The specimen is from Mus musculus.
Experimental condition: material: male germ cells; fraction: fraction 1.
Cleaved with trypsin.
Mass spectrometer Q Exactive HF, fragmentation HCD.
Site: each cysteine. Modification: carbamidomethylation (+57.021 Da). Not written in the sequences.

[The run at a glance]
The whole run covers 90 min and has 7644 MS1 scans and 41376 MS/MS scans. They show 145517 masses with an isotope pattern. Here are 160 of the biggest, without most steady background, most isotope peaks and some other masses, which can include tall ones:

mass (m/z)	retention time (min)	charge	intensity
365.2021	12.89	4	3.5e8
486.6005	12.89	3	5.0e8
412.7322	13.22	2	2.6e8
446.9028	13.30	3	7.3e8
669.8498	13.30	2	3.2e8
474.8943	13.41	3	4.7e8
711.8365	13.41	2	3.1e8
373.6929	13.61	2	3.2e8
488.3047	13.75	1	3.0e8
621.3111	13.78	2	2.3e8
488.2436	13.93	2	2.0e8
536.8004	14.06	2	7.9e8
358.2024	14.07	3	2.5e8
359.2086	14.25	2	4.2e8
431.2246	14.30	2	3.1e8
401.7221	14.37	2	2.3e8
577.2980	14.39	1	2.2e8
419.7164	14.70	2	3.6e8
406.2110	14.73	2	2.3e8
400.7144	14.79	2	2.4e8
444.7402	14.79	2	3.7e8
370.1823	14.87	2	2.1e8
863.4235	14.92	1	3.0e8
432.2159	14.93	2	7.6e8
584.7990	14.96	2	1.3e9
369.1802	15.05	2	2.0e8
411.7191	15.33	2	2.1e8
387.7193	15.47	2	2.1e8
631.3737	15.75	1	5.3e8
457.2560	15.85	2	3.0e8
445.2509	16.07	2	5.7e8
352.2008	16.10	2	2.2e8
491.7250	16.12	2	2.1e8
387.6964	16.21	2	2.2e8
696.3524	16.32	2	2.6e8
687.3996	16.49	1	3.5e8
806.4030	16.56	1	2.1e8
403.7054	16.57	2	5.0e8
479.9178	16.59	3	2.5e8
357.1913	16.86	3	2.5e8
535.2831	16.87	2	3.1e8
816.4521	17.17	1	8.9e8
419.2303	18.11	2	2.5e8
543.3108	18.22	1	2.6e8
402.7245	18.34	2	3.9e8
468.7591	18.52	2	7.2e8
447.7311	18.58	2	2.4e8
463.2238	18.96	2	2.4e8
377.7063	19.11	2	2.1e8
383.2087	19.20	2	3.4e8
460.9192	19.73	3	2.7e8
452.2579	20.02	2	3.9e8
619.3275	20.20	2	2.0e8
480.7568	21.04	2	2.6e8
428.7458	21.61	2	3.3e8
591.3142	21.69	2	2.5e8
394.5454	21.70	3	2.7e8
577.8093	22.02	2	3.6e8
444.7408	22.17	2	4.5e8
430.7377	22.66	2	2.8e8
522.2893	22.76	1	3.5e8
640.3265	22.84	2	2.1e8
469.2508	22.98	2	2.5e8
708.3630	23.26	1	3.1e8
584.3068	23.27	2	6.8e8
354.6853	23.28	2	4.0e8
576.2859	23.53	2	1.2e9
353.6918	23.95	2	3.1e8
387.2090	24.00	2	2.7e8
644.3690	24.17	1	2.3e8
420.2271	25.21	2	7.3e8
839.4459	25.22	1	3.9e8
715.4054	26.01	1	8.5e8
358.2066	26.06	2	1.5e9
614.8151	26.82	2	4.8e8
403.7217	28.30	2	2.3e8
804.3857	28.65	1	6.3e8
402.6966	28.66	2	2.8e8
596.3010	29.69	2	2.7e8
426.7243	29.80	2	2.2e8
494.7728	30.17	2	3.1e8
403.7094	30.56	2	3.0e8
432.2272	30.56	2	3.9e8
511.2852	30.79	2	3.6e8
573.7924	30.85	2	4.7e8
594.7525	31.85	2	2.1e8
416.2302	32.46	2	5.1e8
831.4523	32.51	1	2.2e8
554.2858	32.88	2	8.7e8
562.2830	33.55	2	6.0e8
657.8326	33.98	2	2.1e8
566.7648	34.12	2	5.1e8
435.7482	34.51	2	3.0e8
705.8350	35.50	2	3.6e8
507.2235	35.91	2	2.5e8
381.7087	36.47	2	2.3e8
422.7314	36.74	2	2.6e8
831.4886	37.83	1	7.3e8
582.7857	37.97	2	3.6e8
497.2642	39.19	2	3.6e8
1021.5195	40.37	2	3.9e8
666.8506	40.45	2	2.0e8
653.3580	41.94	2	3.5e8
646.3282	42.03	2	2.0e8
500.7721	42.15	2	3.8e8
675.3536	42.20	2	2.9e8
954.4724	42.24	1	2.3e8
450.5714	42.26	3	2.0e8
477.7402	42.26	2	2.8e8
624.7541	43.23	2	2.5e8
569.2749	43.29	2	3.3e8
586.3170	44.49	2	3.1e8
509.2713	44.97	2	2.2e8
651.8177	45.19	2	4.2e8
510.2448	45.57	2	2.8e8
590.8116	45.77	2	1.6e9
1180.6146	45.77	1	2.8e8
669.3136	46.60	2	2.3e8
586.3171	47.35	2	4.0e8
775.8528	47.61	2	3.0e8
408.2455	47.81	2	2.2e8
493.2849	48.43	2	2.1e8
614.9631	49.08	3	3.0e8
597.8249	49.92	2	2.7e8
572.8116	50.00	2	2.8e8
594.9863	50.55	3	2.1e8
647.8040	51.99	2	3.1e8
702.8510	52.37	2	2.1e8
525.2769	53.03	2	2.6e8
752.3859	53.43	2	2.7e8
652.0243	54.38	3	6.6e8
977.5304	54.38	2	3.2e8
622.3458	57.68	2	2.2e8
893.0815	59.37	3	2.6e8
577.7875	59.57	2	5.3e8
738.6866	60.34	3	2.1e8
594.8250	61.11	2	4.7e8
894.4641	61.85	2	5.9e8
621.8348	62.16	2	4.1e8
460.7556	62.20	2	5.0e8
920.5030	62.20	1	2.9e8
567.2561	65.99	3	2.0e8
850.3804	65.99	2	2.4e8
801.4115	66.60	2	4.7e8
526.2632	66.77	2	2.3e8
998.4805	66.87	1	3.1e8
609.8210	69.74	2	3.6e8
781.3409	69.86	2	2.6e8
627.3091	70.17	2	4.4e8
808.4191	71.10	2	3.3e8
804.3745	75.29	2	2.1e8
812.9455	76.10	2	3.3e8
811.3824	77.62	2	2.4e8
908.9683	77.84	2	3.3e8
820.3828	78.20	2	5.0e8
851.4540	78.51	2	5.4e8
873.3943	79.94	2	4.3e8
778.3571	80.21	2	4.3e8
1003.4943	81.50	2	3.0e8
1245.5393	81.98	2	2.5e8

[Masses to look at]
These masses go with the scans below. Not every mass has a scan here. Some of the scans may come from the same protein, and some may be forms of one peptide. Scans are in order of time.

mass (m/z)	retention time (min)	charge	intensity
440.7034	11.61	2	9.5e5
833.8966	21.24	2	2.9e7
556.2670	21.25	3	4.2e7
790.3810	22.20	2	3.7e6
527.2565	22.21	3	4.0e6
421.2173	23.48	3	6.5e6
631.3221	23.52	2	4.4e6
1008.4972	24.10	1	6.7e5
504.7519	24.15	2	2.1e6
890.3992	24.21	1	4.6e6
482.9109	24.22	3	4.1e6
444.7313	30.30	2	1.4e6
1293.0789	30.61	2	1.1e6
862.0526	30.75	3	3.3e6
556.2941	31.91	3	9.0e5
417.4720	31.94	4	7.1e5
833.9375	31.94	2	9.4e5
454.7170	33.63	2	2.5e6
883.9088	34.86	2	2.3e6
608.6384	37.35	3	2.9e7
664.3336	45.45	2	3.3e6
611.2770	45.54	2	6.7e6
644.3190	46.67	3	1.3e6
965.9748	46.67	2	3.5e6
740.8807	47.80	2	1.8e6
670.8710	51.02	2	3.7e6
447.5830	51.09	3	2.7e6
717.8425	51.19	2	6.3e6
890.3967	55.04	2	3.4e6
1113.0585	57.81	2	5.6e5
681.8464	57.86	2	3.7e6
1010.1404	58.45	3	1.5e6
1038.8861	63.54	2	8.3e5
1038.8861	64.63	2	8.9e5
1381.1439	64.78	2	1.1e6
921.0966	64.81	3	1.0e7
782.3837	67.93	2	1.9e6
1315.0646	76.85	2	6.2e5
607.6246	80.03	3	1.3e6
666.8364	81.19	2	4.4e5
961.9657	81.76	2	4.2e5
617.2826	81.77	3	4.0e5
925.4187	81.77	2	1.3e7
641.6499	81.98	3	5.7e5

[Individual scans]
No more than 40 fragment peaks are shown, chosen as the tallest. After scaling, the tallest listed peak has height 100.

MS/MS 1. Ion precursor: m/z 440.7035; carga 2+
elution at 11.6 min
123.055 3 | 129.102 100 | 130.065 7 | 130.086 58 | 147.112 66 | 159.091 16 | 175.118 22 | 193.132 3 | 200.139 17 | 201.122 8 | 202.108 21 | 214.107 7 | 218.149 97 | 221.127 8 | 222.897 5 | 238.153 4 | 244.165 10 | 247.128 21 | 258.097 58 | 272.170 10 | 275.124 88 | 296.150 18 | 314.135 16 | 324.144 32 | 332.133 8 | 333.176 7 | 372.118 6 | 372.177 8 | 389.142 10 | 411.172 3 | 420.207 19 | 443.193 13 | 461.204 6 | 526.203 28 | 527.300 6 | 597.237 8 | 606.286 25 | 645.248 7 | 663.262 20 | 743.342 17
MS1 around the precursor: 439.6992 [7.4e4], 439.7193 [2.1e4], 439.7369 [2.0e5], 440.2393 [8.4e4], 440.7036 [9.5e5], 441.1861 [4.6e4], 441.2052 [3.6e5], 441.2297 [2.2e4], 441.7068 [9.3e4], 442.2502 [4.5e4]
Best match: HHWSDAK - confident
Explained peaks:
ion	m/z
y(1)-H2O	129.102
y(1)-NH3	130.086
y(1)	147.112
W immonium	159.091
y(2)-H2O	200.139
y(2)-NH3	201.122
y(2)	218.149
a(2)	247.128
b(2)	275.124
internal HW-CO	296.150
internal HW	324.144
b(5)^2+	332.133
y(3)	333.176
y(6)^2+	372.177
internal WSD	389.142
y(4)	420.207
b(3)-H2O	443.193
b(3)	461.204
internal HWSD	526.203
y(5)	606.286
b(5)-H2O	645.248
b(5)	663.262
y(6)	743.342

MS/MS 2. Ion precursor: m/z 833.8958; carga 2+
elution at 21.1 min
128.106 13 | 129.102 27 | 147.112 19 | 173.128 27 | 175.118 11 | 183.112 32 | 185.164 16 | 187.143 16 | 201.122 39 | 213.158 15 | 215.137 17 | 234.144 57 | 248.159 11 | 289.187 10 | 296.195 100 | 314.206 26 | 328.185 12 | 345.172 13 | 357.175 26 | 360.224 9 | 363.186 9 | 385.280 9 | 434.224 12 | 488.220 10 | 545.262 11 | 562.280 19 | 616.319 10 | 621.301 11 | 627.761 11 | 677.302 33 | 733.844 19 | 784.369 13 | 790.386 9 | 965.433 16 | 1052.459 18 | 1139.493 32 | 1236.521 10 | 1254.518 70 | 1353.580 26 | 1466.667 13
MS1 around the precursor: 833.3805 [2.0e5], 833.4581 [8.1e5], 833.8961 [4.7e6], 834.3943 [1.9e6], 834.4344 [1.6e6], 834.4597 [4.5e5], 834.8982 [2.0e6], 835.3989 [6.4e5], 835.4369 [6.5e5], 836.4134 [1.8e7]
Best match: VTLVDSSCKDQAESK - confident
Explained peaks:
ion	m/z
y(1)-H2O	129.102
y(1)	147.112
a(2)	173.128
b(2)-H2O	183.112
internal LV-CO	185.164
internal TL-CO	187.143
b(2)	201.122
internal LV	213.158
internal TL	215.137
y(2)	234.144
b(3)-H2O	296.195
b(3)	314.206
internal LVD	328.185
y(3)-H2O	345.172
y(3)	363.186
y(4)	434.224
y(5)-NH3	545.262
y(5)	562.280
y(11)^2+	627.761
y(6)	677.302
y(13)^2+	733.844
y(14)^2+	784.369
y(8)	965.433
y(9)	1052.459
y(10)	1139.493
y(11)-H2O	1236.521
y(11)	1254.518
y(12)	1353.580
y(13)	1466.667

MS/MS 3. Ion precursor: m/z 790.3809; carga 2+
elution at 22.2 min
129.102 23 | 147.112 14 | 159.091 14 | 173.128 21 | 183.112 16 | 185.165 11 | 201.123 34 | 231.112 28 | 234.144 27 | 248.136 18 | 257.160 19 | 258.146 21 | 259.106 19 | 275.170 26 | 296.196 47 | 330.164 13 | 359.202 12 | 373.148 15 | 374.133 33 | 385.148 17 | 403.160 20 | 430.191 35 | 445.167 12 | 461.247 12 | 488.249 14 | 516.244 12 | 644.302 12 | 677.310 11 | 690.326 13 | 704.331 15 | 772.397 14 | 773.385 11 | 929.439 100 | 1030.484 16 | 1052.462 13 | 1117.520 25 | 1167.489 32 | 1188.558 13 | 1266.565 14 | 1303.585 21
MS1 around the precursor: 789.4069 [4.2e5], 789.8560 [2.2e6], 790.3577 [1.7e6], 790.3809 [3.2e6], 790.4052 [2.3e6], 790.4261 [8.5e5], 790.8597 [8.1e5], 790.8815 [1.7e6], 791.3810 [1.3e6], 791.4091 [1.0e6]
Best match: VTLVDSCKDQAESK - confident
Explained peaks:
ion	m/z
y(1)-H2O	129.102
y(1)	147.112
a(2)	173.128
b(2)-H2O	183.112
b(2)	201.123
y(2)	234.144
b(3)-H2O	296.196
y(6)	677.310
y(12)^2+	690.326
y(9)	1052.462
y(10)	1167.489
y(11)	1266.565

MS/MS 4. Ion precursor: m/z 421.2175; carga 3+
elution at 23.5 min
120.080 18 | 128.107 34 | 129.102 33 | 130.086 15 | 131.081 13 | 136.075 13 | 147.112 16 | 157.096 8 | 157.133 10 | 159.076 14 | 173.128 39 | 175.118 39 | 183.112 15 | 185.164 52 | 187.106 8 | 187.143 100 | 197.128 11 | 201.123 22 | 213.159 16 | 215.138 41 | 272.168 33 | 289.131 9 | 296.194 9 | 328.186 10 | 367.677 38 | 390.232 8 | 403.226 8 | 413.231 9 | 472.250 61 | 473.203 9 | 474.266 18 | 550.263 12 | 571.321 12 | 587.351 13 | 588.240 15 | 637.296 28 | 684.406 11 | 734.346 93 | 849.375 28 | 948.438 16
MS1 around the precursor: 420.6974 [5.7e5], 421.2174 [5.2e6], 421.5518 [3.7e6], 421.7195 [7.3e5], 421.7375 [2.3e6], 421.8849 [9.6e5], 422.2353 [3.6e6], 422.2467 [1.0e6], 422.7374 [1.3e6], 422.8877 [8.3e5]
Best match: VTLVDPSCKDK - confident
Explained peaks:
ion	m/z
y(1)-H2O	129.102
y(1)-NH3	130.086
y(1)	147.112
a(2)	173.128
b(2)-H2O	183.112
y(3)-NH3^2+	187.106
b(2)	201.123
b(3)-H2O	296.194
internal LVD	328.186
y(6)^2+	367.677
y(3)	390.232
y(4)	550.263
internal PSCKD	588.240
y(5)	637.296
y(6)	734.346
y(7)	849.375
y(8)	948.438

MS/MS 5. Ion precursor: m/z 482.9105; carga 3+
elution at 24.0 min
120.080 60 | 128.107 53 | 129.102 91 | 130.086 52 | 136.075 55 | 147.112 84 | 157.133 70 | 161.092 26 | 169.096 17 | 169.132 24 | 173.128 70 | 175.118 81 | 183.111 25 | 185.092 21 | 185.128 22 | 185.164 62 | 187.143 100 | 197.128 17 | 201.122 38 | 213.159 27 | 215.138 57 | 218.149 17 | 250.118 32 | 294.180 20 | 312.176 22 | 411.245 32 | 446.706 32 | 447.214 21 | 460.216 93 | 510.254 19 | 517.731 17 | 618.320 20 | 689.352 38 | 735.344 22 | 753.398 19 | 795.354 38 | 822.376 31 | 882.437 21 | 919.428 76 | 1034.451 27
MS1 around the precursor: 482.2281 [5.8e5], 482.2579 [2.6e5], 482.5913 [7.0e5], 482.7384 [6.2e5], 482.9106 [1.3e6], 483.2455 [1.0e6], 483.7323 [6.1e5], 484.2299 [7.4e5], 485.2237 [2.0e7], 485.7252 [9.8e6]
Best match: VTLVDPSCKDNAK - confident
Explained peaks:
ion	m/z
y(1)-H2O	129.102
y(1)-NH3	130.086
y(1)	147.112
a(2)	173.128
b(2)-H2O	183.111
b(2)	201.122
y(2)	218.149
y(4)	447.214
y(8)^2+	460.216
y(9)^2+	517.731
y(6)	735.344
y(7)	822.376
y(8)	919.428
y(9)	1034.451

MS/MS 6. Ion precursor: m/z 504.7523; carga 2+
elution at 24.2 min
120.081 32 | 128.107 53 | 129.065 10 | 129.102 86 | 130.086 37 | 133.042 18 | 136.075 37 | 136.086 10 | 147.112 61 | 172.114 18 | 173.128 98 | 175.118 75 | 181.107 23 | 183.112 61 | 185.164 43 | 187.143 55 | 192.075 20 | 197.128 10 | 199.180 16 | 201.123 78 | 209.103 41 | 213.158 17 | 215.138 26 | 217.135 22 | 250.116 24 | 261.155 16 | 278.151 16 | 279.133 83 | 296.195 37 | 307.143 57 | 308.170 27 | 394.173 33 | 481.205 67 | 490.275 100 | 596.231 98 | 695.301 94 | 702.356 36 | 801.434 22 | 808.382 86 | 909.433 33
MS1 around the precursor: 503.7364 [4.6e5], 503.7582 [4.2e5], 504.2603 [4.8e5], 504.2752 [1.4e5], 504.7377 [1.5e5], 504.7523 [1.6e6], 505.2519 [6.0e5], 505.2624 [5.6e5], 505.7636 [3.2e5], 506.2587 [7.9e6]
Against scan 2, this peptide measures about 658.29 Da lighter. The peaks in common include scan 2's b(2) and y(1). Shifted by that mass: scan 2's y(8) to 307.143 (y(2) here), y(9) to 394.173 (y(3) here), y(10) to 481.205 (y(4) here), y(11) to 596.231 (y(5) here), y(12) to 695.301 (y(6) here).
Best match: VTLVDSSCK - confident
Explained peaks:
ion	m/z
y(1)-H2O	129.102
y(1)-NH3	130.086
C(cam) immonium	133.042
y(1)	147.112
a(2)	173.128
b(2)-H2O	183.112
internal LV-CO	185.164
internal TL-CO	187.143
internal TL-H2O	197.128
b(2)	201.123
internal LV	213.158
internal TL	215.138
b(3)-H2O	296.195
y(2)	307.143
y(3)	394.173
y(4)	481.205
y(5)	596.231
y(6)	695.301
y(7)	808.382
y(8)	909.433

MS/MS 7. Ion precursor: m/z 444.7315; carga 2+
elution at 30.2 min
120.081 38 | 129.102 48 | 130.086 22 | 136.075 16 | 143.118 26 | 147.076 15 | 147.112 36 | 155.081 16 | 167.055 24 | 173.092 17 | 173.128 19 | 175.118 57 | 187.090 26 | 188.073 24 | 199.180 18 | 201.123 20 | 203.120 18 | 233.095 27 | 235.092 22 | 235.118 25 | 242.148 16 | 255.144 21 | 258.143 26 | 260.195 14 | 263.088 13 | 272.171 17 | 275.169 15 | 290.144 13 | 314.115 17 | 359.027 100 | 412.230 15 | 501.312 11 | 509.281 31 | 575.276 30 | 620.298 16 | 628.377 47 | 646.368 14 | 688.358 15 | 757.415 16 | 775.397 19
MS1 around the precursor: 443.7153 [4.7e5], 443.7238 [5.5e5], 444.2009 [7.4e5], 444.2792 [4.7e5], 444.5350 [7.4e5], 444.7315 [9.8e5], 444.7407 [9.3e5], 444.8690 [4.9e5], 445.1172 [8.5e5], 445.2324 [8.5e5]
Best match: MESGLVPR - fairly confident
Explained peaks:
ion	m/z
y(1)	175.118
a(2)	233.095
y(2)-NH3	255.144
y(2)	272.171
y(6)	628.377
y(7)	757.415

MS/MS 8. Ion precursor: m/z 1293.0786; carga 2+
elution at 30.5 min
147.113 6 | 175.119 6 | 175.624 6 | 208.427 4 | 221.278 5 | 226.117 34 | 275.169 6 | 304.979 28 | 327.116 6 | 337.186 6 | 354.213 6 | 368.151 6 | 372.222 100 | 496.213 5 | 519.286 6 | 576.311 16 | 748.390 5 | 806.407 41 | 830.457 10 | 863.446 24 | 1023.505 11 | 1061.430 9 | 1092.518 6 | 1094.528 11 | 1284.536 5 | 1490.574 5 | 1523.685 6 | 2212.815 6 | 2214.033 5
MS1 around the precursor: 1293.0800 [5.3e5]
Best match: GKSPSCSNQDSGDAVASTSTAGFPQK via the M+1 peak - fairly confident
Explained peaks:
ion	m/z
y(1)	147.113
internal PQ	226.117
y(2)	275.169
y(3)-H2O	354.213
y(3)	372.222
y(4)	519.286
y(5)	576.311
y(7)	748.390
y(10)	1023.505
b(10)	1061.430
y(11)	1094.528

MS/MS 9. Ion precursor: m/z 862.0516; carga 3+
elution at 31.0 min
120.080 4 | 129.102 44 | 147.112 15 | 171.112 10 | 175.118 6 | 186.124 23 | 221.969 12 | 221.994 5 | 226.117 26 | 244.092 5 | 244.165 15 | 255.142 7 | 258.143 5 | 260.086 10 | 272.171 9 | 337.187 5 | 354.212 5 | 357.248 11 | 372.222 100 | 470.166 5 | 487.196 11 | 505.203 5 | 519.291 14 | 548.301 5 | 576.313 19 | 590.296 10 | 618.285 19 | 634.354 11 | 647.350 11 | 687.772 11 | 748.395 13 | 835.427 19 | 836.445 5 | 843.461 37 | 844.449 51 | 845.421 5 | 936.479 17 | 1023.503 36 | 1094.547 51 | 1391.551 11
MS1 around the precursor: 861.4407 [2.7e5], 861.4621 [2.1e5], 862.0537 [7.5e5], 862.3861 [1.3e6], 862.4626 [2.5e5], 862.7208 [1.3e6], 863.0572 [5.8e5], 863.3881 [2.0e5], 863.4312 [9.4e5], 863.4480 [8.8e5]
Best match: GKSPSCSNQDSGDAVASTSTAGFPQK - fairly confident
Explained peaks:
ion	m/z
F immonium	120.080
y(1)-H2O	129.102
y(1)	147.112
internal AV	171.112
b(2)	186.124
internal PQ	226.117
internal QD	244.092
b(3)-H2O	255.142
y(2)-NH3	258.143
internal DSG	260.086
y(3)-H2O	354.212
y(3)	372.222
y(4)	519.291
y(5)	576.313
y(6)	647.350
b(14)-NH3^2+	687.772
y(7)	748.395
y(8)	835.427
y(9)	936.479
y(10)	1023.503
y(11)	1094.547
b(14)	1391.551

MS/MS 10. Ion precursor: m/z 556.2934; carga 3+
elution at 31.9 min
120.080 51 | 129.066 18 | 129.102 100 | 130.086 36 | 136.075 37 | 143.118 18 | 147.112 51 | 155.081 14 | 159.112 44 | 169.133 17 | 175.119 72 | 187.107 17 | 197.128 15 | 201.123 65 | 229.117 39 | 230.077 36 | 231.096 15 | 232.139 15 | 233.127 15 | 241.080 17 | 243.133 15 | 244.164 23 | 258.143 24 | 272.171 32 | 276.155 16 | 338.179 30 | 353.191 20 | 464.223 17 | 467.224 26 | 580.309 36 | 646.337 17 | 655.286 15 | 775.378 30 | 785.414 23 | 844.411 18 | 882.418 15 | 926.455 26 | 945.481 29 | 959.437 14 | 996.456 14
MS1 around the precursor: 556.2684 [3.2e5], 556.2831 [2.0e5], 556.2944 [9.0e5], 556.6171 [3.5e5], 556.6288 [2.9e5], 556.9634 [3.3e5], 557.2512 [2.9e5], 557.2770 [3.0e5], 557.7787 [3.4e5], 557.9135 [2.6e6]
Best match: KSHQIQGLEEQIEK - fairly confident
Explained peaks:
ion	m/z
y(1)-H2O	129.102
y(1)-NH3	130.086
y(1)	147.112
y(2)-H2O	258.143
y(2)	276.155
b(3)	353.191
b(4)-NH3	464.223
y(5)	646.337
y(6)	775.378
y(8)	945.481
Probable second peptide in the scan: RVSISEGDDKIEYR [z=3] - y(1) 175.119, y(2) 338.179, y(3) 467.224, y(4) 580.309, b(8) 844.411, b(9) 959.437

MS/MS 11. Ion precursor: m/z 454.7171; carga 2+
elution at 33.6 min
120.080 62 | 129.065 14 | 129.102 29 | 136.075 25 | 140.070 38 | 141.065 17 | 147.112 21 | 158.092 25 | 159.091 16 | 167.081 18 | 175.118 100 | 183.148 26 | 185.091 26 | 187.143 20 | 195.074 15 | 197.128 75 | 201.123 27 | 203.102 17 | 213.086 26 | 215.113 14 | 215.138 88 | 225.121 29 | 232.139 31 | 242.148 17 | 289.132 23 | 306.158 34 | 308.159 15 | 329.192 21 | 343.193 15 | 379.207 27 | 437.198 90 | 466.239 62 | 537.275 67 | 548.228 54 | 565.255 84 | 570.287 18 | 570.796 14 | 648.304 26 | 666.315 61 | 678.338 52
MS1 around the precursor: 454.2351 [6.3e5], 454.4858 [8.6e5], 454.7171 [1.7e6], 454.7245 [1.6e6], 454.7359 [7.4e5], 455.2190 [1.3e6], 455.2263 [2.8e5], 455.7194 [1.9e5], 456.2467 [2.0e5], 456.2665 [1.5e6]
Best match: ETLQMMR - confident
Explained peaks:
ion	m/z
y(1)-NH3	158.092
y(1)	175.118
a(2)	203.102
b(2)-H2O	213.086
y(2)-NH3	289.132
y(2)	306.158
y(3)	437.198
y(4)-NH3	548.228
y(4)	565.255
y(5)	678.338

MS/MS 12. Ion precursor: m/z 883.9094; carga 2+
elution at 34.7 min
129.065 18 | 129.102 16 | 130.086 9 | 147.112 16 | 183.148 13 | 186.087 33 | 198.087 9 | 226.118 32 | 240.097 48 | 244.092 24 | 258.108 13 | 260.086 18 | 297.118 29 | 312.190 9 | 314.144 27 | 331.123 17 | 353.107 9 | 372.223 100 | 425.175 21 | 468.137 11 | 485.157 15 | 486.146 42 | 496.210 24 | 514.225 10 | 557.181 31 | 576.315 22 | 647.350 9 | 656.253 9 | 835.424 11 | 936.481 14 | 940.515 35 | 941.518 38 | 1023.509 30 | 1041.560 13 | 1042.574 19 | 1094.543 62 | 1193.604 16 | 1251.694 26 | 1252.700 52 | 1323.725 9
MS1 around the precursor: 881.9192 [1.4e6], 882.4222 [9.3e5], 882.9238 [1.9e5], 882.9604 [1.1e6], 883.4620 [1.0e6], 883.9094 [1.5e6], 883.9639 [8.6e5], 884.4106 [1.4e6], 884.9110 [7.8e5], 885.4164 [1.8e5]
Against scan 9, this peptide measures about 817.33 Da lighter. The peaks in common include that scan's y(1), y(3), y(5), y(6), y(8), y(9), y(10) and y(11).
Best match: QDSGDAVASTSTAGFPQK - confident
Explained peaks:
ion	m/z
internal AG	129.065
y(1)-H2O	129.102
y(1)-NH3	130.086
y(1)	147.112
internal PQ	226.118
b(2)	244.092
internal DSG	260.086
b(3)	331.123
y(3)	372.223
b(5)-H2O	485.157
b(5)-NH3	486.146
b(6)-NH3	557.181
y(5)	576.315
y(6)	647.350
b(7)-NH3	656.253
y(8)	835.424
y(9)	936.481
y(10)	1023.509
y(11)	1094.543
y(12)	1193.604

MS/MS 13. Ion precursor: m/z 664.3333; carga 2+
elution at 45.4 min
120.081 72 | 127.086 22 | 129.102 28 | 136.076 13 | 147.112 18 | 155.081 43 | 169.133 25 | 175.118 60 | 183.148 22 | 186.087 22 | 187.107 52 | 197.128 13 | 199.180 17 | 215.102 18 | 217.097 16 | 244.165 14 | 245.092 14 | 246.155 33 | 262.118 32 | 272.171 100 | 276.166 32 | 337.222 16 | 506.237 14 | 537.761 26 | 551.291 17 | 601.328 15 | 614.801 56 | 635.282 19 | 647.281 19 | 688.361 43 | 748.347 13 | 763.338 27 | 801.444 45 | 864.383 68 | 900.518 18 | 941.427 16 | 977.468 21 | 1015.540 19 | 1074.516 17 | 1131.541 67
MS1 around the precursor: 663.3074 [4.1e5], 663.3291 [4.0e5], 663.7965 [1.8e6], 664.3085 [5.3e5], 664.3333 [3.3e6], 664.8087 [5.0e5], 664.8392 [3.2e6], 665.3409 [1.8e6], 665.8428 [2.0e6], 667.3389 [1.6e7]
Best match: VPGPLTQEMEAR - confident
Explained peaks:
ion	m/z
a(2)	169.133
y(1)	175.118
b(2)	197.128
y(2)	246.155
y(4)	506.237
y(9)^2+	537.761
y(11)^2+	614.801
y(5)	635.282
y(6)	763.338
y(7)	864.383
y(8)	977.468
y(9)	1074.516
y(10)	1131.541
Probable second peptide in the scan: GQQDVLSSPLER [z=2] - b(2) 186.087, y(5) 601.328, y(6) 688.361, y(7) 801.444, y(9) 1015.540

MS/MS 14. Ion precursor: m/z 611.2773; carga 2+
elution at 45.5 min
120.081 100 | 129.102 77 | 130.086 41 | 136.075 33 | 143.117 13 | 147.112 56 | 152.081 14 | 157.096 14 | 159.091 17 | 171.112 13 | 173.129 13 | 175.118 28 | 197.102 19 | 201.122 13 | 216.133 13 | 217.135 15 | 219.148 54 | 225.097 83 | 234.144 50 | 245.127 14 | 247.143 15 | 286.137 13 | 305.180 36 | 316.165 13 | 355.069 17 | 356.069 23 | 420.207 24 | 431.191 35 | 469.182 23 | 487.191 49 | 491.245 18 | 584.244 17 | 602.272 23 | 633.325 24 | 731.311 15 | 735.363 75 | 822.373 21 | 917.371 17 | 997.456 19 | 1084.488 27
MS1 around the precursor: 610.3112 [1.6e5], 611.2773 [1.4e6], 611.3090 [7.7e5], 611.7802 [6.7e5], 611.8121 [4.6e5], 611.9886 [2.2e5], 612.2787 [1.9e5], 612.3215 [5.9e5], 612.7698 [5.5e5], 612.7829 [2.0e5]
Best match: HSFDPFADASK - confident
Explained peaks:
ion	m/z
F immonium	120.081
y(1)-H2O	129.102
y(1)-NH3	130.086
y(1)	147.112
a(2)	197.102
y(2)-H2O	216.133
internal PF-CO	217.135
b(2)	225.097
y(2)	234.144
internal PF	245.127
y(3)	305.180
internal PFA	316.165
y(4)	420.207
internal DPFA	431.191
b(4)-H2O	469.182
b(4)	487.191
y(5)	491.245
b(5)	584.244
p-H2O^2+	602.272
b(6)	731.311
y(7)	735.363
b(8)	917.371
y(9)	997.456
y(10)	1084.488

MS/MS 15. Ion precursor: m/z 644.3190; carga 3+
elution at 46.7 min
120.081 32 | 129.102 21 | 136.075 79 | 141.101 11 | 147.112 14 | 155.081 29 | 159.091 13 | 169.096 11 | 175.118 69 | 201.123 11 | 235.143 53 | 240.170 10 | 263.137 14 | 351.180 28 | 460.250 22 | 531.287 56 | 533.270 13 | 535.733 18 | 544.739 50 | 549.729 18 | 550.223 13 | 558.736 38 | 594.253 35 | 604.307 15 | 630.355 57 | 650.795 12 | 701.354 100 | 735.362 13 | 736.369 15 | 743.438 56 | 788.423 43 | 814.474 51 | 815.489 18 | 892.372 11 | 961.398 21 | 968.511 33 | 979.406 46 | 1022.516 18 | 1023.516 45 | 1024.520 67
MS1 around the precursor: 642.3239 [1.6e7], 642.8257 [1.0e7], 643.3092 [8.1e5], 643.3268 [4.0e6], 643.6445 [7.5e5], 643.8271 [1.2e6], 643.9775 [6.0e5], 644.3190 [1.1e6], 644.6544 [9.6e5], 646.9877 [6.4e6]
Best match: IADYEAASAAPGIPAEQTR - fairly confident
Explained peaks:
ion	m/z
Y immonium	136.075
y(1)	175.118
y(6)^2+	351.180
y(4)	533.270
y(5)	604.307
y(6)	701.354
y(9)	968.511
y(10)-NH3	1022.516

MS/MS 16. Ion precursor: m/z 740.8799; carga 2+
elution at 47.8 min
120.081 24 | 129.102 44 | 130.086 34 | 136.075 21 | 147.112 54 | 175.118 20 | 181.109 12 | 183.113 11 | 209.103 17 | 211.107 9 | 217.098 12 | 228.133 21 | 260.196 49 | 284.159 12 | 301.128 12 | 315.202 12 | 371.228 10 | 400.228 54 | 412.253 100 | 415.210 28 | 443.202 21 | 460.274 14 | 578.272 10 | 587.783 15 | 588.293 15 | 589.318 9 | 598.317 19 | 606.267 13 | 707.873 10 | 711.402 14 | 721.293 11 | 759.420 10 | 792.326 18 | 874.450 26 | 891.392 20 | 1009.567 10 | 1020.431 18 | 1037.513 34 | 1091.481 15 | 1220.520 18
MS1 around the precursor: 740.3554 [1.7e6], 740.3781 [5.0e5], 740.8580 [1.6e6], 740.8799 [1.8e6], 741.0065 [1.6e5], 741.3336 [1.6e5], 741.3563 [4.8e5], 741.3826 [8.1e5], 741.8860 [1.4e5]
Best match: LNEDGLQLGEPPAK - confident
Explained peaks:
ion	m/z
y(1)-H2O	129.102
y(1)-NH3	130.086
y(1)	147.112
b(2)-NH3	211.107
b(2)	228.133
y(3)	315.202
y(4)	412.253
y(6)	598.317
y(7)	711.402
y(10)	1009.567

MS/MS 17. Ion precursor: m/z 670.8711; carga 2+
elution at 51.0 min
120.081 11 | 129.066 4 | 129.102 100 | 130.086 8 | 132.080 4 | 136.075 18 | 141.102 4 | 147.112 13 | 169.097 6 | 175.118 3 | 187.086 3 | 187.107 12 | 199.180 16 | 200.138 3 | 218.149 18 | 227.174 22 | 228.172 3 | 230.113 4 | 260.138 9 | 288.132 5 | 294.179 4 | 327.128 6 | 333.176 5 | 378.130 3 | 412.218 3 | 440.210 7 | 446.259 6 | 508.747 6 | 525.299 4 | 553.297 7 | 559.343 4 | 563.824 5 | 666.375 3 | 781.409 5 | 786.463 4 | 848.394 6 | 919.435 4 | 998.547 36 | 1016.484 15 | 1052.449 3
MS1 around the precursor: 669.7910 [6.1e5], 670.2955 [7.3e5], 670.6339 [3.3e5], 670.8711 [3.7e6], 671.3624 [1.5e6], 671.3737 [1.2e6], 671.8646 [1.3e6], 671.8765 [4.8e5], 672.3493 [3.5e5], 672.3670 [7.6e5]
Best match: DVKPDNLLLDAK - confident
Explained peaks:
ion	m/z
y(1)-H2O	129.102
y(1)-NH3	130.086
y(1)	147.112
a(2)	187.107
y(2)-H2O	200.138
y(2)	218.149
internal PDN	327.128
y(3)	333.176
internal PDNL	440.210
y(4)	446.259
b(10)-H2O^2+	553.297
y(5)	559.343
y(10)^2+	563.824
internal PDNLLL	666.375
y(7)	786.463
y(9)	998.547

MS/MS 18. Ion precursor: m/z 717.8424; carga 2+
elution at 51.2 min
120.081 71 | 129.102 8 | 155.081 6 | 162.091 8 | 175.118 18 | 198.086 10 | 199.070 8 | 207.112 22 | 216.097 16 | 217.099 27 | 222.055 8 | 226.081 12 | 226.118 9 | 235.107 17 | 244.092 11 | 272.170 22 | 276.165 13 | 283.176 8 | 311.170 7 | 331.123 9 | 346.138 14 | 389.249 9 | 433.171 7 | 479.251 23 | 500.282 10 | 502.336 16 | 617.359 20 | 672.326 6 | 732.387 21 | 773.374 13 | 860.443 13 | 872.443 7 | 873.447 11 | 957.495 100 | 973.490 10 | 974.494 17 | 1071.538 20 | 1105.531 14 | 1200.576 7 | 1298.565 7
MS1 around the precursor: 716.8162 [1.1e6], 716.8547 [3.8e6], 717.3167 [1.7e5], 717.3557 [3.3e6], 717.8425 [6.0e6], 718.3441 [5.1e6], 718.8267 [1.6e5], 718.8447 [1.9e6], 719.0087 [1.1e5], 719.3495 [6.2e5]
Best match: FSENPQN[+0.9840]DLLTR - confident
Explained peaks:
ion	m/z
F immonium	120.081
y(1)	175.118
a(2)	207.112
internal EN-CO	216.097
b(2)-H2O	217.099
internal EN-H2O	226.081
internal PQ	226.118
b(2)	235.107
internal EN	244.092
y(2)	276.165
internal SEN	331.123
b(3)-H2O	346.138
y(3)	389.249
y(8)^2+	479.251
y(4)	502.336
y(5)	617.359
y(6)	732.387
y(7)	860.443
y(8)	957.495
y(9)	1071.538
y(10)	1200.576

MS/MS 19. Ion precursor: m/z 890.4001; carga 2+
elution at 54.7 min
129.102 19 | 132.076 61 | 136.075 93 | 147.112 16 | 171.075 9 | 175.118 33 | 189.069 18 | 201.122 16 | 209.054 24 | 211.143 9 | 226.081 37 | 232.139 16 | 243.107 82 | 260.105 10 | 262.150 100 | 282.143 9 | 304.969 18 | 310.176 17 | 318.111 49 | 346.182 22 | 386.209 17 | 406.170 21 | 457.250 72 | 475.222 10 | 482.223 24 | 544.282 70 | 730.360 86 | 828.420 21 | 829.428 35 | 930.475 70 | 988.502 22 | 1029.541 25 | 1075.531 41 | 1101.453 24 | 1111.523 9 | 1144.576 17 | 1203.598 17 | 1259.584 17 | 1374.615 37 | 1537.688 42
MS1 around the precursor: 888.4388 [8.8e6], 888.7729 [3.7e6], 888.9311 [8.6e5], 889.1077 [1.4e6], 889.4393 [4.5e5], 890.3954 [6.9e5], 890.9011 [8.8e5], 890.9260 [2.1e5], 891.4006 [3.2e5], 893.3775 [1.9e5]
Best match: MGEMQQSVSEVVEGNR - confident
Explained peaks:
ion	m/z
y(1)	175.118
b(2)	189.069
b(3)	318.111
y(3)	346.182
y(4)	475.222
y(9)	988.502
y(10)	1075.531
y(11)	1203.598
Probable second peptide in the scan: NQYDNDVTVWSPQGR [z=2] - y(2) 232.139, b(2) 243.107, b(3) 406.170, y(4) 457.250, y(5) 544.282, y(6) 730.360, y(7) 829.428, y(8) 930.475, y(9) 1029.541, y(10) 1144.576

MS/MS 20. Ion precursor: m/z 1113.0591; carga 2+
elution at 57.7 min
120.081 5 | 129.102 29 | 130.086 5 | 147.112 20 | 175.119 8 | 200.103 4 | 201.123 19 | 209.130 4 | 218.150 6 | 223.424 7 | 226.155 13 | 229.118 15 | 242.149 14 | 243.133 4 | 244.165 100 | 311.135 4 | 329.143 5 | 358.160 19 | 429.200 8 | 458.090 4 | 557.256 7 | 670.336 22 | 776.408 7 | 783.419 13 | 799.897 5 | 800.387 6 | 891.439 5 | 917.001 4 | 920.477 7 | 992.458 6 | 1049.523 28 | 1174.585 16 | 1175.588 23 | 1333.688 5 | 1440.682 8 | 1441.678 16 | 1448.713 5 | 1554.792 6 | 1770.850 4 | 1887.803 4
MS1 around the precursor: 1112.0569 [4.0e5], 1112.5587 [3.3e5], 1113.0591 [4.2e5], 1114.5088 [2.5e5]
Best match: DIEAQLIHEPSVN[+0.9840]GSSTTVPK via the M+2 peak - fairly confident
Explained peaks:
ion	m/z
y(1)-H2O	129.102
y(1)-NH3	130.086
y(1)	147.112
internal AQ	200.103
a(2)	201.123
y(2)-H2O	226.155
b(2)	229.118
internal QL	242.149
internal IE	243.133
y(2)	244.165
internal EAQ-H2O	311.135
internal EAQ	329.143
b(3)	358.160
b(4)	429.200
b(5)	557.256
b(6)	670.336
y(8)	776.408
b(7)	783.419
y(9)	891.439
b(8)	920.477
b(9)	1049.523
y(12)	1174.585
y(12) isotope	1175.588
y(14)	1440.682
y(14) isotope	1441.678

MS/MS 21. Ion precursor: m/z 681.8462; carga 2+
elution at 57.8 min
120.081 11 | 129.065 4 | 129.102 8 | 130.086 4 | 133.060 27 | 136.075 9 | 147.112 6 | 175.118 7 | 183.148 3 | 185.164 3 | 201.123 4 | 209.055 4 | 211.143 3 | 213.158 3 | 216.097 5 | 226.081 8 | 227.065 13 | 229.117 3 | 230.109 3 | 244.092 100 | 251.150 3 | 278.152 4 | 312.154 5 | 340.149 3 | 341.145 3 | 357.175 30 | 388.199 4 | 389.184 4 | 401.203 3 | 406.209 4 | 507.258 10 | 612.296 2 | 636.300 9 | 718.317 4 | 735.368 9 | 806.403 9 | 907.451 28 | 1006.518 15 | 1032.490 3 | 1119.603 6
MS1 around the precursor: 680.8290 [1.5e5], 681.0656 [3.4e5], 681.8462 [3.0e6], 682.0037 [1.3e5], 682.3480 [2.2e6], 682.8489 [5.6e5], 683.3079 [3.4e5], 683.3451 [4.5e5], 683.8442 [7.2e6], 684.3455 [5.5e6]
Best match: DQLVTAVETQMK - confident
Explained peaks:
ion	m/z
y(1)-H2O	129.102
y(1)-NH3	130.086
y(1)	147.112
internal LV-CO	185.164
internal VT	201.123
internal LV	213.158
a(2)	216.097
b(2)-H2O	226.081
b(2)-NH3	227.065
internal VE	229.117
b(2)	244.092
y(2)	278.152
b(3)-NH3	340.149
b(3)	357.175
y(3)-H2O	388.199
y(3)-NH3	389.184
internal TAVE	401.203
y(3)	406.209
y(4)	507.258
y(5)	636.300
y(6)	735.368
y(7)	806.403
y(8)	907.451
y(9)	1006.518
y(10)	1119.603

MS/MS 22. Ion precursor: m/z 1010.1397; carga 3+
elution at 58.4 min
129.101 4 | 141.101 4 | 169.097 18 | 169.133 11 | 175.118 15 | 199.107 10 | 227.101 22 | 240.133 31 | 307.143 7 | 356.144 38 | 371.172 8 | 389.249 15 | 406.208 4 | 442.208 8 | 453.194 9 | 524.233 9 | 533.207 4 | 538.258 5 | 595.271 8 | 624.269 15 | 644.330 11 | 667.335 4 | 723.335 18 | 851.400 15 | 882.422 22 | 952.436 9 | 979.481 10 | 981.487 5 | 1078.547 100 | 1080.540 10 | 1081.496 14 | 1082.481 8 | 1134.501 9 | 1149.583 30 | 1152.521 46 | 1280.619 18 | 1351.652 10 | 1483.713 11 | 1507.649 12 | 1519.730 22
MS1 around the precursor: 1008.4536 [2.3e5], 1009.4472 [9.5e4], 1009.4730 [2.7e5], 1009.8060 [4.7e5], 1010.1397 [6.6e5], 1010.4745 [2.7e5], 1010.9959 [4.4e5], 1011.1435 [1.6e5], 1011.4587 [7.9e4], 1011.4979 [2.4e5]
Best match: none found

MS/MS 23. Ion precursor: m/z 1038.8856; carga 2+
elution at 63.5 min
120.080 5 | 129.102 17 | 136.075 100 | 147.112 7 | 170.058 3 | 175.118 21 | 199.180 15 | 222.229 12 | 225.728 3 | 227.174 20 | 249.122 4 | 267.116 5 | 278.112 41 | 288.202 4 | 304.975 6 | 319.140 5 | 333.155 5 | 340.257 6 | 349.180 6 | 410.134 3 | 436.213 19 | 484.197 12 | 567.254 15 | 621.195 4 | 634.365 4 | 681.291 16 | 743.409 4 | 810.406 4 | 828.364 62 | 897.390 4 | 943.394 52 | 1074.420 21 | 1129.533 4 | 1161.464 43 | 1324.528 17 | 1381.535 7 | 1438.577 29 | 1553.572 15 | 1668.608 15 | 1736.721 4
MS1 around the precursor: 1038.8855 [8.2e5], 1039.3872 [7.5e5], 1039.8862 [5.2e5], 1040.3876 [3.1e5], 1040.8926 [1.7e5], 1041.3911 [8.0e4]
Best match: GGYMDDGGYSMN[+0.9840]FNMSSSR - confident
Explained peaks:
ion	m/z
F immonium	120.080
Y immonium	136.075
y(1)	175.118
b(3)	278.112
y(3)	349.180
internal YMD	410.134
y(4)	436.213
y(5)	567.254
b(6)-H2O	621.195
y(6)	681.291
y(7)	828.364
y(8)	943.394
y(9)	1074.420
y(10)	1161.464
y(11)	1324.528
y(12)	1381.535
y(13)	1438.577
y(14)	1553.572
y(15)	1668.608

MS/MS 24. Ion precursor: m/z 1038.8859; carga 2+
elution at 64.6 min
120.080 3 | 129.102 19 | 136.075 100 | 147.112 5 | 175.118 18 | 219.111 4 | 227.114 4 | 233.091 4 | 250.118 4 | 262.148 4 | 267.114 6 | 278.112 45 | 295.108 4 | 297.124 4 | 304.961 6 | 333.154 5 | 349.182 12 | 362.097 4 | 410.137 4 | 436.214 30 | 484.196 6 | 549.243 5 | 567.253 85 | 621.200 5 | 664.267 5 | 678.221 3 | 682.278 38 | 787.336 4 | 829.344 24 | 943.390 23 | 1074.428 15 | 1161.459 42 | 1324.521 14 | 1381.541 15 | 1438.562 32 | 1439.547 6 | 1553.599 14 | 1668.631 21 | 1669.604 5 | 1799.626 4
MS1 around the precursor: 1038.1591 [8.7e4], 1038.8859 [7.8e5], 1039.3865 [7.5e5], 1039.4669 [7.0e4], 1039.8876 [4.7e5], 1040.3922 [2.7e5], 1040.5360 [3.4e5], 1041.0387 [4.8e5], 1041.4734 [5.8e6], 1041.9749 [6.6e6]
Same precursor as scan 23. A modification may sit on another residue here, which would move the fragments between the two sites. Shared peaks include scan 23's y(8), y(9), y(10), y(11), y(12), y(13), y(14) and y(15).
Best match: GGYMDDGGYSMNFN[+0.9840]MSSSR - confident
Explained peaks:
ion	m/z
F immonium	120.080
Y immonium	136.075
y(1)	175.118
a(3)	250.118
y(2)	262.148
internal YM-CO	267.114
b(3)	278.112
internal YM	295.108
y(3)	349.182
internal MDD	362.097
internal YMD	410.137
y(4)	436.214
y(5)-H2O	549.243
y(5)	567.253
b(6)-H2O	621.200
y(6)-H2O	664.267
b(7)-H2O	678.221
y(6)	682.278
y(7)	829.344
y(8)	943.390
y(9)	1074.428
y(10)	1161.459
y(11)	1324.521
y(12)	1381.541
y(13)	1438.562
y(14)	1553.599
y(15)	1668.631

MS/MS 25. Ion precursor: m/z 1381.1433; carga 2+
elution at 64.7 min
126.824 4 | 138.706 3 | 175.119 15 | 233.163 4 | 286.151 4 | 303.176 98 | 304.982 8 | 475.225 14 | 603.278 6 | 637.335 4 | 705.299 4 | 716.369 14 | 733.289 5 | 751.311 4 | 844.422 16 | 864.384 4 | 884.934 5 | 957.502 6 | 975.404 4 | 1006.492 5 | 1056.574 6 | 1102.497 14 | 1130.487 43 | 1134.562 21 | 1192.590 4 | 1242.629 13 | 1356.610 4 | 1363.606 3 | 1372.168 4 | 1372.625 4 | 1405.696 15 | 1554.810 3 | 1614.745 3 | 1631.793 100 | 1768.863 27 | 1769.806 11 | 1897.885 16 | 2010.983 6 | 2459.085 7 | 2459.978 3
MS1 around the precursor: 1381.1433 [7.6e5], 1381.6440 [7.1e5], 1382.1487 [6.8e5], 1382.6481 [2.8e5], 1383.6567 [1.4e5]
Best match: FACN[+0.9840]GTVIEHPEYGEVIQLQGDQR - fairly confident
Explained peaks:
ion	m/z
y(1)	175.119
y(2)-NH3	286.151
y(2)	303.176
y(4)	475.225
y(5)	603.278
y(6)	716.369
b(7)-H2O	733.289
b(7)	751.311
y(7)	844.422
b(8)	864.384
y(15)^2+	884.934
y(8)	957.502
b(9)-H2O	975.404
y(9)	1056.574
a(10)	1102.497
b(10)	1130.487
y(20)^2+	1134.562
y(11)	1242.629
b(12)	1356.610
p-H2O^2+	1372.168
p-NH3^2+	1372.625
y(12)	1405.696
y(14)-NH3	1614.745
y(14)	1631.793
y(15)	1768.863
y(16)	1897.885
y(17)	2010.983
b(22)	2459.085

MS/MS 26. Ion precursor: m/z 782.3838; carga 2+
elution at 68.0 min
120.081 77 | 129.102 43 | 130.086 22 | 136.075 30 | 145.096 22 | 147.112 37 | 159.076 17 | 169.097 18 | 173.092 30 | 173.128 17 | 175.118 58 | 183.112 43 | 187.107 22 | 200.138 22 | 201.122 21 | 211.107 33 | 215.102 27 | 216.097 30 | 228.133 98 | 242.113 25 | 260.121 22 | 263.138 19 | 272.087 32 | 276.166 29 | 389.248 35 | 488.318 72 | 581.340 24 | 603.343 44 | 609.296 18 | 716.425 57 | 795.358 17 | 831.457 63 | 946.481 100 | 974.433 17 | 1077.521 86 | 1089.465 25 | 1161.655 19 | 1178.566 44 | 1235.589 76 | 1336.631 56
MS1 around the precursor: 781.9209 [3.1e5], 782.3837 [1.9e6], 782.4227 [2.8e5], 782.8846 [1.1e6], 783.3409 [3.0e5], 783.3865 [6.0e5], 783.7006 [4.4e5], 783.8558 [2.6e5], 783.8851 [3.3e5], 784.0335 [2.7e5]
Best match: LNTGTMDDLDVLTR - confident
Explained peaks:
ion	m/z
internal TG	159.076
y(1)	175.118
internal DV-CO	187.107
a(2)	200.138
b(2)-NH3	211.107
internal DV	215.102
internal NT	216.097
b(2)	228.133
internal TGT-H2O	242.113
internal TGT	260.121
y(2)	276.166
y(3)	389.248
y(4)	488.318
y(5)	603.343
y(11)-H2O^2+	609.296
y(6)	716.425
y(7)	831.457
y(8)	946.481
y(9)	1077.521
y(10)	1178.566
y(11)	1235.589
y(12)	1336.631

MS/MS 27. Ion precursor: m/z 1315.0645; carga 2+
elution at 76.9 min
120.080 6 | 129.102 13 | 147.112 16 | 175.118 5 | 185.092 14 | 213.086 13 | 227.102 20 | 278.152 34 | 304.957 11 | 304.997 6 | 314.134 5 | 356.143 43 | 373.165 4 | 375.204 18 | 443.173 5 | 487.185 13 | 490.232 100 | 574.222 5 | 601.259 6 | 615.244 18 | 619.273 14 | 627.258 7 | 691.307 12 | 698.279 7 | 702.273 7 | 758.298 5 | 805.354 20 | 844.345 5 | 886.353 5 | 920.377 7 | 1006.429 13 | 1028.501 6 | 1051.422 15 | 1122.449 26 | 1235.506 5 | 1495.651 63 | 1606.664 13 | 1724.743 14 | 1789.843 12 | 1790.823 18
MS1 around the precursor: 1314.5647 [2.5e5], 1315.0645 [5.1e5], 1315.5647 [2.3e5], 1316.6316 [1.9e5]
Best match: TTSPEEMQTQPYIAMDWEPDMK via the M+1 peak - fairly confident
Explained peaks:
ion	m/z
y(1)-H2O	129.102
y(1)	147.112
b(2)-H2O	185.092
internal PD	213.086
internal PE	227.102
y(2)	278.152
internal SPE	314.134
internal PEE	356.143
internal SPEE	443.173
internal PEEM	487.185
y(4)	490.232
y(5)-H2O	601.259
internal PEEMQ	615.244
y(5)	619.273
b(6)-H2O	627.258
internal PYIAMD	691.307
b(7)-H2O	758.298
y(6)	805.354
b(8)-H2O	886.353
y(7)	920.377
y(8)	1051.422
y(9)	1122.449
y(12)	1495.651
y(14)	1724.743

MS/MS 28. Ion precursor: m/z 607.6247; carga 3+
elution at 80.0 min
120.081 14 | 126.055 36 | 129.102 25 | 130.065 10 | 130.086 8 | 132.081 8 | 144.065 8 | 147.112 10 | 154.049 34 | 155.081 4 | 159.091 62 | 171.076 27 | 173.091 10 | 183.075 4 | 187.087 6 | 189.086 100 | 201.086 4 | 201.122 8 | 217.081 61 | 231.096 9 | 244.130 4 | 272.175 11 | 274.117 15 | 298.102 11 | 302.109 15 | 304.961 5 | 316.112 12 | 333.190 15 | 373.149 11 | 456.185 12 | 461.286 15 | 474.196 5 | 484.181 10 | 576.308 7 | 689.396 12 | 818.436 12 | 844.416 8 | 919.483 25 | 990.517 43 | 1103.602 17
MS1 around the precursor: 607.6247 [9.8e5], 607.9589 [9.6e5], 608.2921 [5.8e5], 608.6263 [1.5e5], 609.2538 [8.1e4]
Best match: SEEADWLATELDKWK - confident
Explained peaks:
ion	m/z
y(1)-H2O	129.102
y(1)-NH3	130.086
y(1)	147.112
internal AT-H2O	155.081
W immonium	159.091
internal AT	173.091
internal EA-H2O	183.075
a(2)	189.086
internal EA	201.086
b(2)	217.081
internal TE	231.096
internal DK	244.130
internal DW-CO	274.117
internal EAD-H2O	298.102
internal DW	302.109
internal EAD	316.112
y(2)	333.190
internal ADW	373.149
y(3)	461.286
y(4)	576.308
y(5)	689.396
y(6)	818.436
y(7)	919.483
y(8)	990.517
y(9)	1103.602

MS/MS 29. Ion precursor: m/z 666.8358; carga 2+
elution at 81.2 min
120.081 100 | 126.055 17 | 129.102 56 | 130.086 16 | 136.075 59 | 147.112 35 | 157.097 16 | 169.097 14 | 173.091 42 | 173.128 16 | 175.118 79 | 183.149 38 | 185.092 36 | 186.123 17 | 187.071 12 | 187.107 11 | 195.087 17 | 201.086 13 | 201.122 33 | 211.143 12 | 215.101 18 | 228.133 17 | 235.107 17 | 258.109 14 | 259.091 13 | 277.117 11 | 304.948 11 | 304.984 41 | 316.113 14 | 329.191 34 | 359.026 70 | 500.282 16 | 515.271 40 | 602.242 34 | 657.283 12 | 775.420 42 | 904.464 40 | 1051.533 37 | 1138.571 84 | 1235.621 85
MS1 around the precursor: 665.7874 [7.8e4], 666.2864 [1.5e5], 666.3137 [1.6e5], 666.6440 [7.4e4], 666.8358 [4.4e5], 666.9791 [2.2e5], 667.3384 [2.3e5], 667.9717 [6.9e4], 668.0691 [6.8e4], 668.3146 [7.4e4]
Best match: PPSFEFLWGPR - confident
Explained peaks:
ion	m/z
F immonium	120.081
internal PS-CO	157.097
y(1)	175.118
internal PS	185.092
internal SF	235.107
internal FE	277.117
y(3)	329.191
y(4)	515.271
y(6)	775.420
y(7)	904.464
y(8)	1051.533
y(9)	1138.571
y(10)	1235.621

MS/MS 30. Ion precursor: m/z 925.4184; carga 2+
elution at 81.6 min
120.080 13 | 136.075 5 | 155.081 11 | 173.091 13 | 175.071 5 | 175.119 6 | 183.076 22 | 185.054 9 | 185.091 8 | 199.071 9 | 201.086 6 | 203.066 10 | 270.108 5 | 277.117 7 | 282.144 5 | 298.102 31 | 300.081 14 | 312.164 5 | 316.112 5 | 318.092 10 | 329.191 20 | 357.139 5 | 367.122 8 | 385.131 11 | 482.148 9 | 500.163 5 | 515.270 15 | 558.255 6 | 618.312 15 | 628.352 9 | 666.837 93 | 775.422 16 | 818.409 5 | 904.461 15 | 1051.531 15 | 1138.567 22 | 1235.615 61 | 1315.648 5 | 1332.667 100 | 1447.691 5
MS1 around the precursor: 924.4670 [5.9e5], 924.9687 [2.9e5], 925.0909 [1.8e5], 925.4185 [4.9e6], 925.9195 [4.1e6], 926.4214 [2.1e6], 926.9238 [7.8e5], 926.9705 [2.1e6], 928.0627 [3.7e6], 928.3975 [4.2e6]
Against scan 29, this peptide measures about 517.17 Da heavier. Shared peaks include that scan's y(1), y(3), y(4), y(6), y(7), y(8), y(9) and y(10).
Best match: EAN[+0.9840]SDPPSFEFLWGPR - confident
Explained peaks:
ion	m/z
F immonium	120.080
internal GP	155.081
a(2)	173.091
internal N[+0.9840]S-CO	175.071
y(1)	175.119
b(2)-H2O	183.076
internal N[+0.9840]S-H2O	185.054
internal PS	185.091
b(2)	201.086
internal N[+0.9840]S	203.066
internal FE	277.117
internal PPS	282.144
b(3)-H2O	298.102
internal N[+0.9840]SD-H2O	300.081
y(3)-NH3	312.164
b(3)	316.112
internal N[+0.9840]SD	318.092
y(3)	329.191
b(4)-H2O	385.131
b(5)-H2O	500.163
y(4)	515.270
internal PPSFE	558.255
y(10)^2+	618.312
y(5)	628.352
y(11)^2+	666.837
y(6)	775.422
y(7)	904.461
y(8)	1051.531
y(9)	1138.567
y(10)	1235.615
y(11)-NH3	1315.648
y(11)	1332.667
y(12)	1447.691

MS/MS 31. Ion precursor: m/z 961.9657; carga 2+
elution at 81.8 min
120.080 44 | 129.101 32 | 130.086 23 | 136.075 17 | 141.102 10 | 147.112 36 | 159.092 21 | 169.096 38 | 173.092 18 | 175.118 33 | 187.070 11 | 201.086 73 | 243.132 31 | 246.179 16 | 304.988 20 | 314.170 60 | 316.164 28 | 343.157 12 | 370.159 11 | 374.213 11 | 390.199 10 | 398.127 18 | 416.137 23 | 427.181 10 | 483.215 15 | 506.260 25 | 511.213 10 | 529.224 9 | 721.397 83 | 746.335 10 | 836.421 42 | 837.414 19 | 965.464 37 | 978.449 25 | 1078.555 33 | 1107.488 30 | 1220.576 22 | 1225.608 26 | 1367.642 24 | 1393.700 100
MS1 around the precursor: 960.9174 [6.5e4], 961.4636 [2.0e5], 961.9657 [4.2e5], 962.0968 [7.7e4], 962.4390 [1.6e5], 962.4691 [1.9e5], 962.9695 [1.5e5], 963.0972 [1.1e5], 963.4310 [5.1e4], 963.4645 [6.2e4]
Best match: AELLEFLESQQEN[+0.9840]MIK - fairly confident
Explained peaks:
ion	m/z
F immonium	120.080
y(1)-H2O	129.101
y(1)-NH3	130.086
y(1)	147.112
a(2)	173.092
b(2)	201.086
b(3)	314.170
y(3)-NH3	374.213
internal LEF	390.199
y(4)	506.260
y(6)-NH3	746.335
y(8)	978.449
y(9)	1107.488
y(10)	1220.576
y(11)	1367.642

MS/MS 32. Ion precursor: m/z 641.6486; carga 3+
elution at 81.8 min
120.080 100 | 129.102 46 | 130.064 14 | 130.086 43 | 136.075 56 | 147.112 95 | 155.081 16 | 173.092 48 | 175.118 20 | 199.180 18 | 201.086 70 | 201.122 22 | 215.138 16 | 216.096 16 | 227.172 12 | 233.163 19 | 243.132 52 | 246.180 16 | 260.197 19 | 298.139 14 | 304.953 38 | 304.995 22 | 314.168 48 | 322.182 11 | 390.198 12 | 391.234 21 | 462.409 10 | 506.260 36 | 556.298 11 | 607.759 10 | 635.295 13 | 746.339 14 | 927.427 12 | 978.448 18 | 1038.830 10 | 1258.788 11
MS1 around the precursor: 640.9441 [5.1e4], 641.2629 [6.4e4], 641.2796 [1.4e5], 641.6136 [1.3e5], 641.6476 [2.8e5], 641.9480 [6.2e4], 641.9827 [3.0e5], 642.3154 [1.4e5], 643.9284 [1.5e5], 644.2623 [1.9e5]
The same neutral mass as scan 31, in a different charge state and at about the same time. Shared peaks include that scan's b(2), b(3), y(1), y(4) and y(8).
Best match: AELLEFLESQQEN[+0.9840]MIK - confident
Explained peaks:
ion	m/z
F immonium	120.080
y(1)-H2O	129.102
y(1)-NH3	130.086
y(1)	147.112
a(2)	173.092
internal LL-CO	199.180
b(2)	201.086
internal EL-CO	215.138
internal SQ	216.096
internal LL	227.172
internal EL	243.132
y(2)	260.197
b(3)	314.168
internal LEF	390.198
y(3)	391.234
y(4)	506.260
b(5)	556.298
y(5)	635.295
y(6)-NH3	746.339
y(8)	978.448

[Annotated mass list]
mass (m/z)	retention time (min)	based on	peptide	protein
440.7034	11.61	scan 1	HHWSDAK	Dnajc13
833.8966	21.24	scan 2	VTLVDSSCKDQAESK	Mageb4
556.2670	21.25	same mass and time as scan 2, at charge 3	VTLVDSSCKDQAESK	Mageb4
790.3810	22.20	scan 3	VTLVDSCKDQAESK	Mageb4
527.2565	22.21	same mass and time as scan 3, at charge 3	VTLVDSCKDQAESK	Mageb4
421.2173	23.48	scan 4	VTLVDPSCKDK	Mageb4
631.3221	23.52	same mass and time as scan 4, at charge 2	VTLVDPSCKDK	Mageb4
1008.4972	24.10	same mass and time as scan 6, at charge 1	VTLVDSSCK	Mageb4
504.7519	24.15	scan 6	VTLVDSSCK	Mageb4
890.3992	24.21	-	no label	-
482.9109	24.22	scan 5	VTLVDPSCKDNAK	Mageb4
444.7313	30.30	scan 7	MESGLVPR	Cdca2
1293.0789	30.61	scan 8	GKSPSCSNQDSGDAVASTSTAGFPQK via the M+1 peak	Mageb4
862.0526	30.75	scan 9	GKSPSCSNQDSGDAVASTSTAGFPQK	Mageb4
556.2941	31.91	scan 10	KSHQIQGLEEQIEK	Kif20b
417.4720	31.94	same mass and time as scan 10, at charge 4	KSHQIQGLEEQIEK	Kif20b
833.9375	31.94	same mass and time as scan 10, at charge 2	KSHQIQGLEEQIEK	Kif20b
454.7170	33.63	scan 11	ETLQMMR	Jmy
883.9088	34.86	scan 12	QDSGDAVASTSTAGFPQK	Mageb4
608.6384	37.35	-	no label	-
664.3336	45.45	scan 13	VPGPLTQEMEAR	Ankzf1
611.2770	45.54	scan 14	HSFDPFADASK	Eif1
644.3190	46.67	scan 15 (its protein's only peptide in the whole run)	IADYEAASAAPGIPAEQTR	Timm10b (rests on one peptide)
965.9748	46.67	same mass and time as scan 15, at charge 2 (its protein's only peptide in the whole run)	IADYEAASAAPGIPAEQTR	Timm10b (rests on one peptide)
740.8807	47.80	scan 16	LNEDGLQLGEPPAK	Kif20b
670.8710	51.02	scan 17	DVKPDNLLLDAK	Stk38l
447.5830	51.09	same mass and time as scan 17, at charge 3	DVKPDNLLLDAK	Stk38l
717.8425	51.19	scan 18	FSENPQN[+0.9840]DLLTR	Mageb4
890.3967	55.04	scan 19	MGEMQQSVSEVVEGNR	Kif20b
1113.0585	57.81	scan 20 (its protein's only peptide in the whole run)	DIEAQLIHEPSVN[+0.9840]GSSTTVPK via the M+2 peak	Nedd1 (rests on one peptide)
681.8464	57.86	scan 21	DQLVTAVETQMK	Kif20b
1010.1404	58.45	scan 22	no label	-
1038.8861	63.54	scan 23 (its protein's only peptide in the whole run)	GGYMDDGGYSMN[+0.9840]FNMSSSR	Rbmxl1 (rests on one peptide)
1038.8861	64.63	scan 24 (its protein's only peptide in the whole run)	GGYMDDGGYSMNFN[+0.9840]MSSSR	Rbmxl1 (rests on one peptide)
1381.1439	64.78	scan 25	FACN[+0.9840]GTVIEHPEYGEVIQLQGDQR	Eif1 (or a close relative)
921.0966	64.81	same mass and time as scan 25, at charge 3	FACN[+0.9840]GTVIEHPEYGEVIQLQGDQR	Eif1 (or a close relative)
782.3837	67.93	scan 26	LNTGTMDDLDVLTR	Kif20b
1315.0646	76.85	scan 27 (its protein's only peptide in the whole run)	TTSPEEMQTQPYIAMDWEPDMK via the M+1 peak	Usp11 (rests on one peptide)
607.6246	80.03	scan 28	SEEADWLATELDKWK	Kif20b
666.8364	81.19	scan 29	PPSFEFLWGPR	Mageb4
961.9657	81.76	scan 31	AELLEFLESQQEN[+0.9840]MIK	Dnajc13
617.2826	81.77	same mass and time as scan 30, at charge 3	EAN[+0.9840]SDPPSFEFLWGPR	Mageb4
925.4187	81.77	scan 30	EAN[+0.9840]SDPPSFEFLWGPR	Mageb4
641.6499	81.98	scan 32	AELLEFLESQQEN[+0.9840]MIK	Dnajc13

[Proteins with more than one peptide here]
- Scans 1, 31 and 32: 2 peptides of DnaJ heat shock protein family (Hsp40) member C13 (Dnajc13, D4AFX7). These scans cover residues 119-125 and 1655-1670 of its 2248 residues.
- Scans 2, 3, 4, 5, 6, 8, 9, 12, 18, 29 and 30: 10 peptides of Melanoma-associated antigen B4 (Mageb4, A2A9R3). These scans cover residues 36-61, 102-113, 263-278, 338-346, 353-380, 412-425 and 456-466 of its 556 residues.
- Scans 10, 16, 19, 21, 26 and 28: 6 peptides of Kinesin-like protein KIF20B (Kif20b, Q80WE4). These scans cover residues 786-799, 816-831, 1026-1039, 1352-1366, 1380-1393 and 1477-1488 of its 1774 residues.
- Scans 14 and 25: 2 peptides of Eukaryotic translation initiation factor 1 (Eif1, P48024). These scans cover residues 8-18 and 67-90 of its 113 residues. 1 of the peptides could also come from a close relative.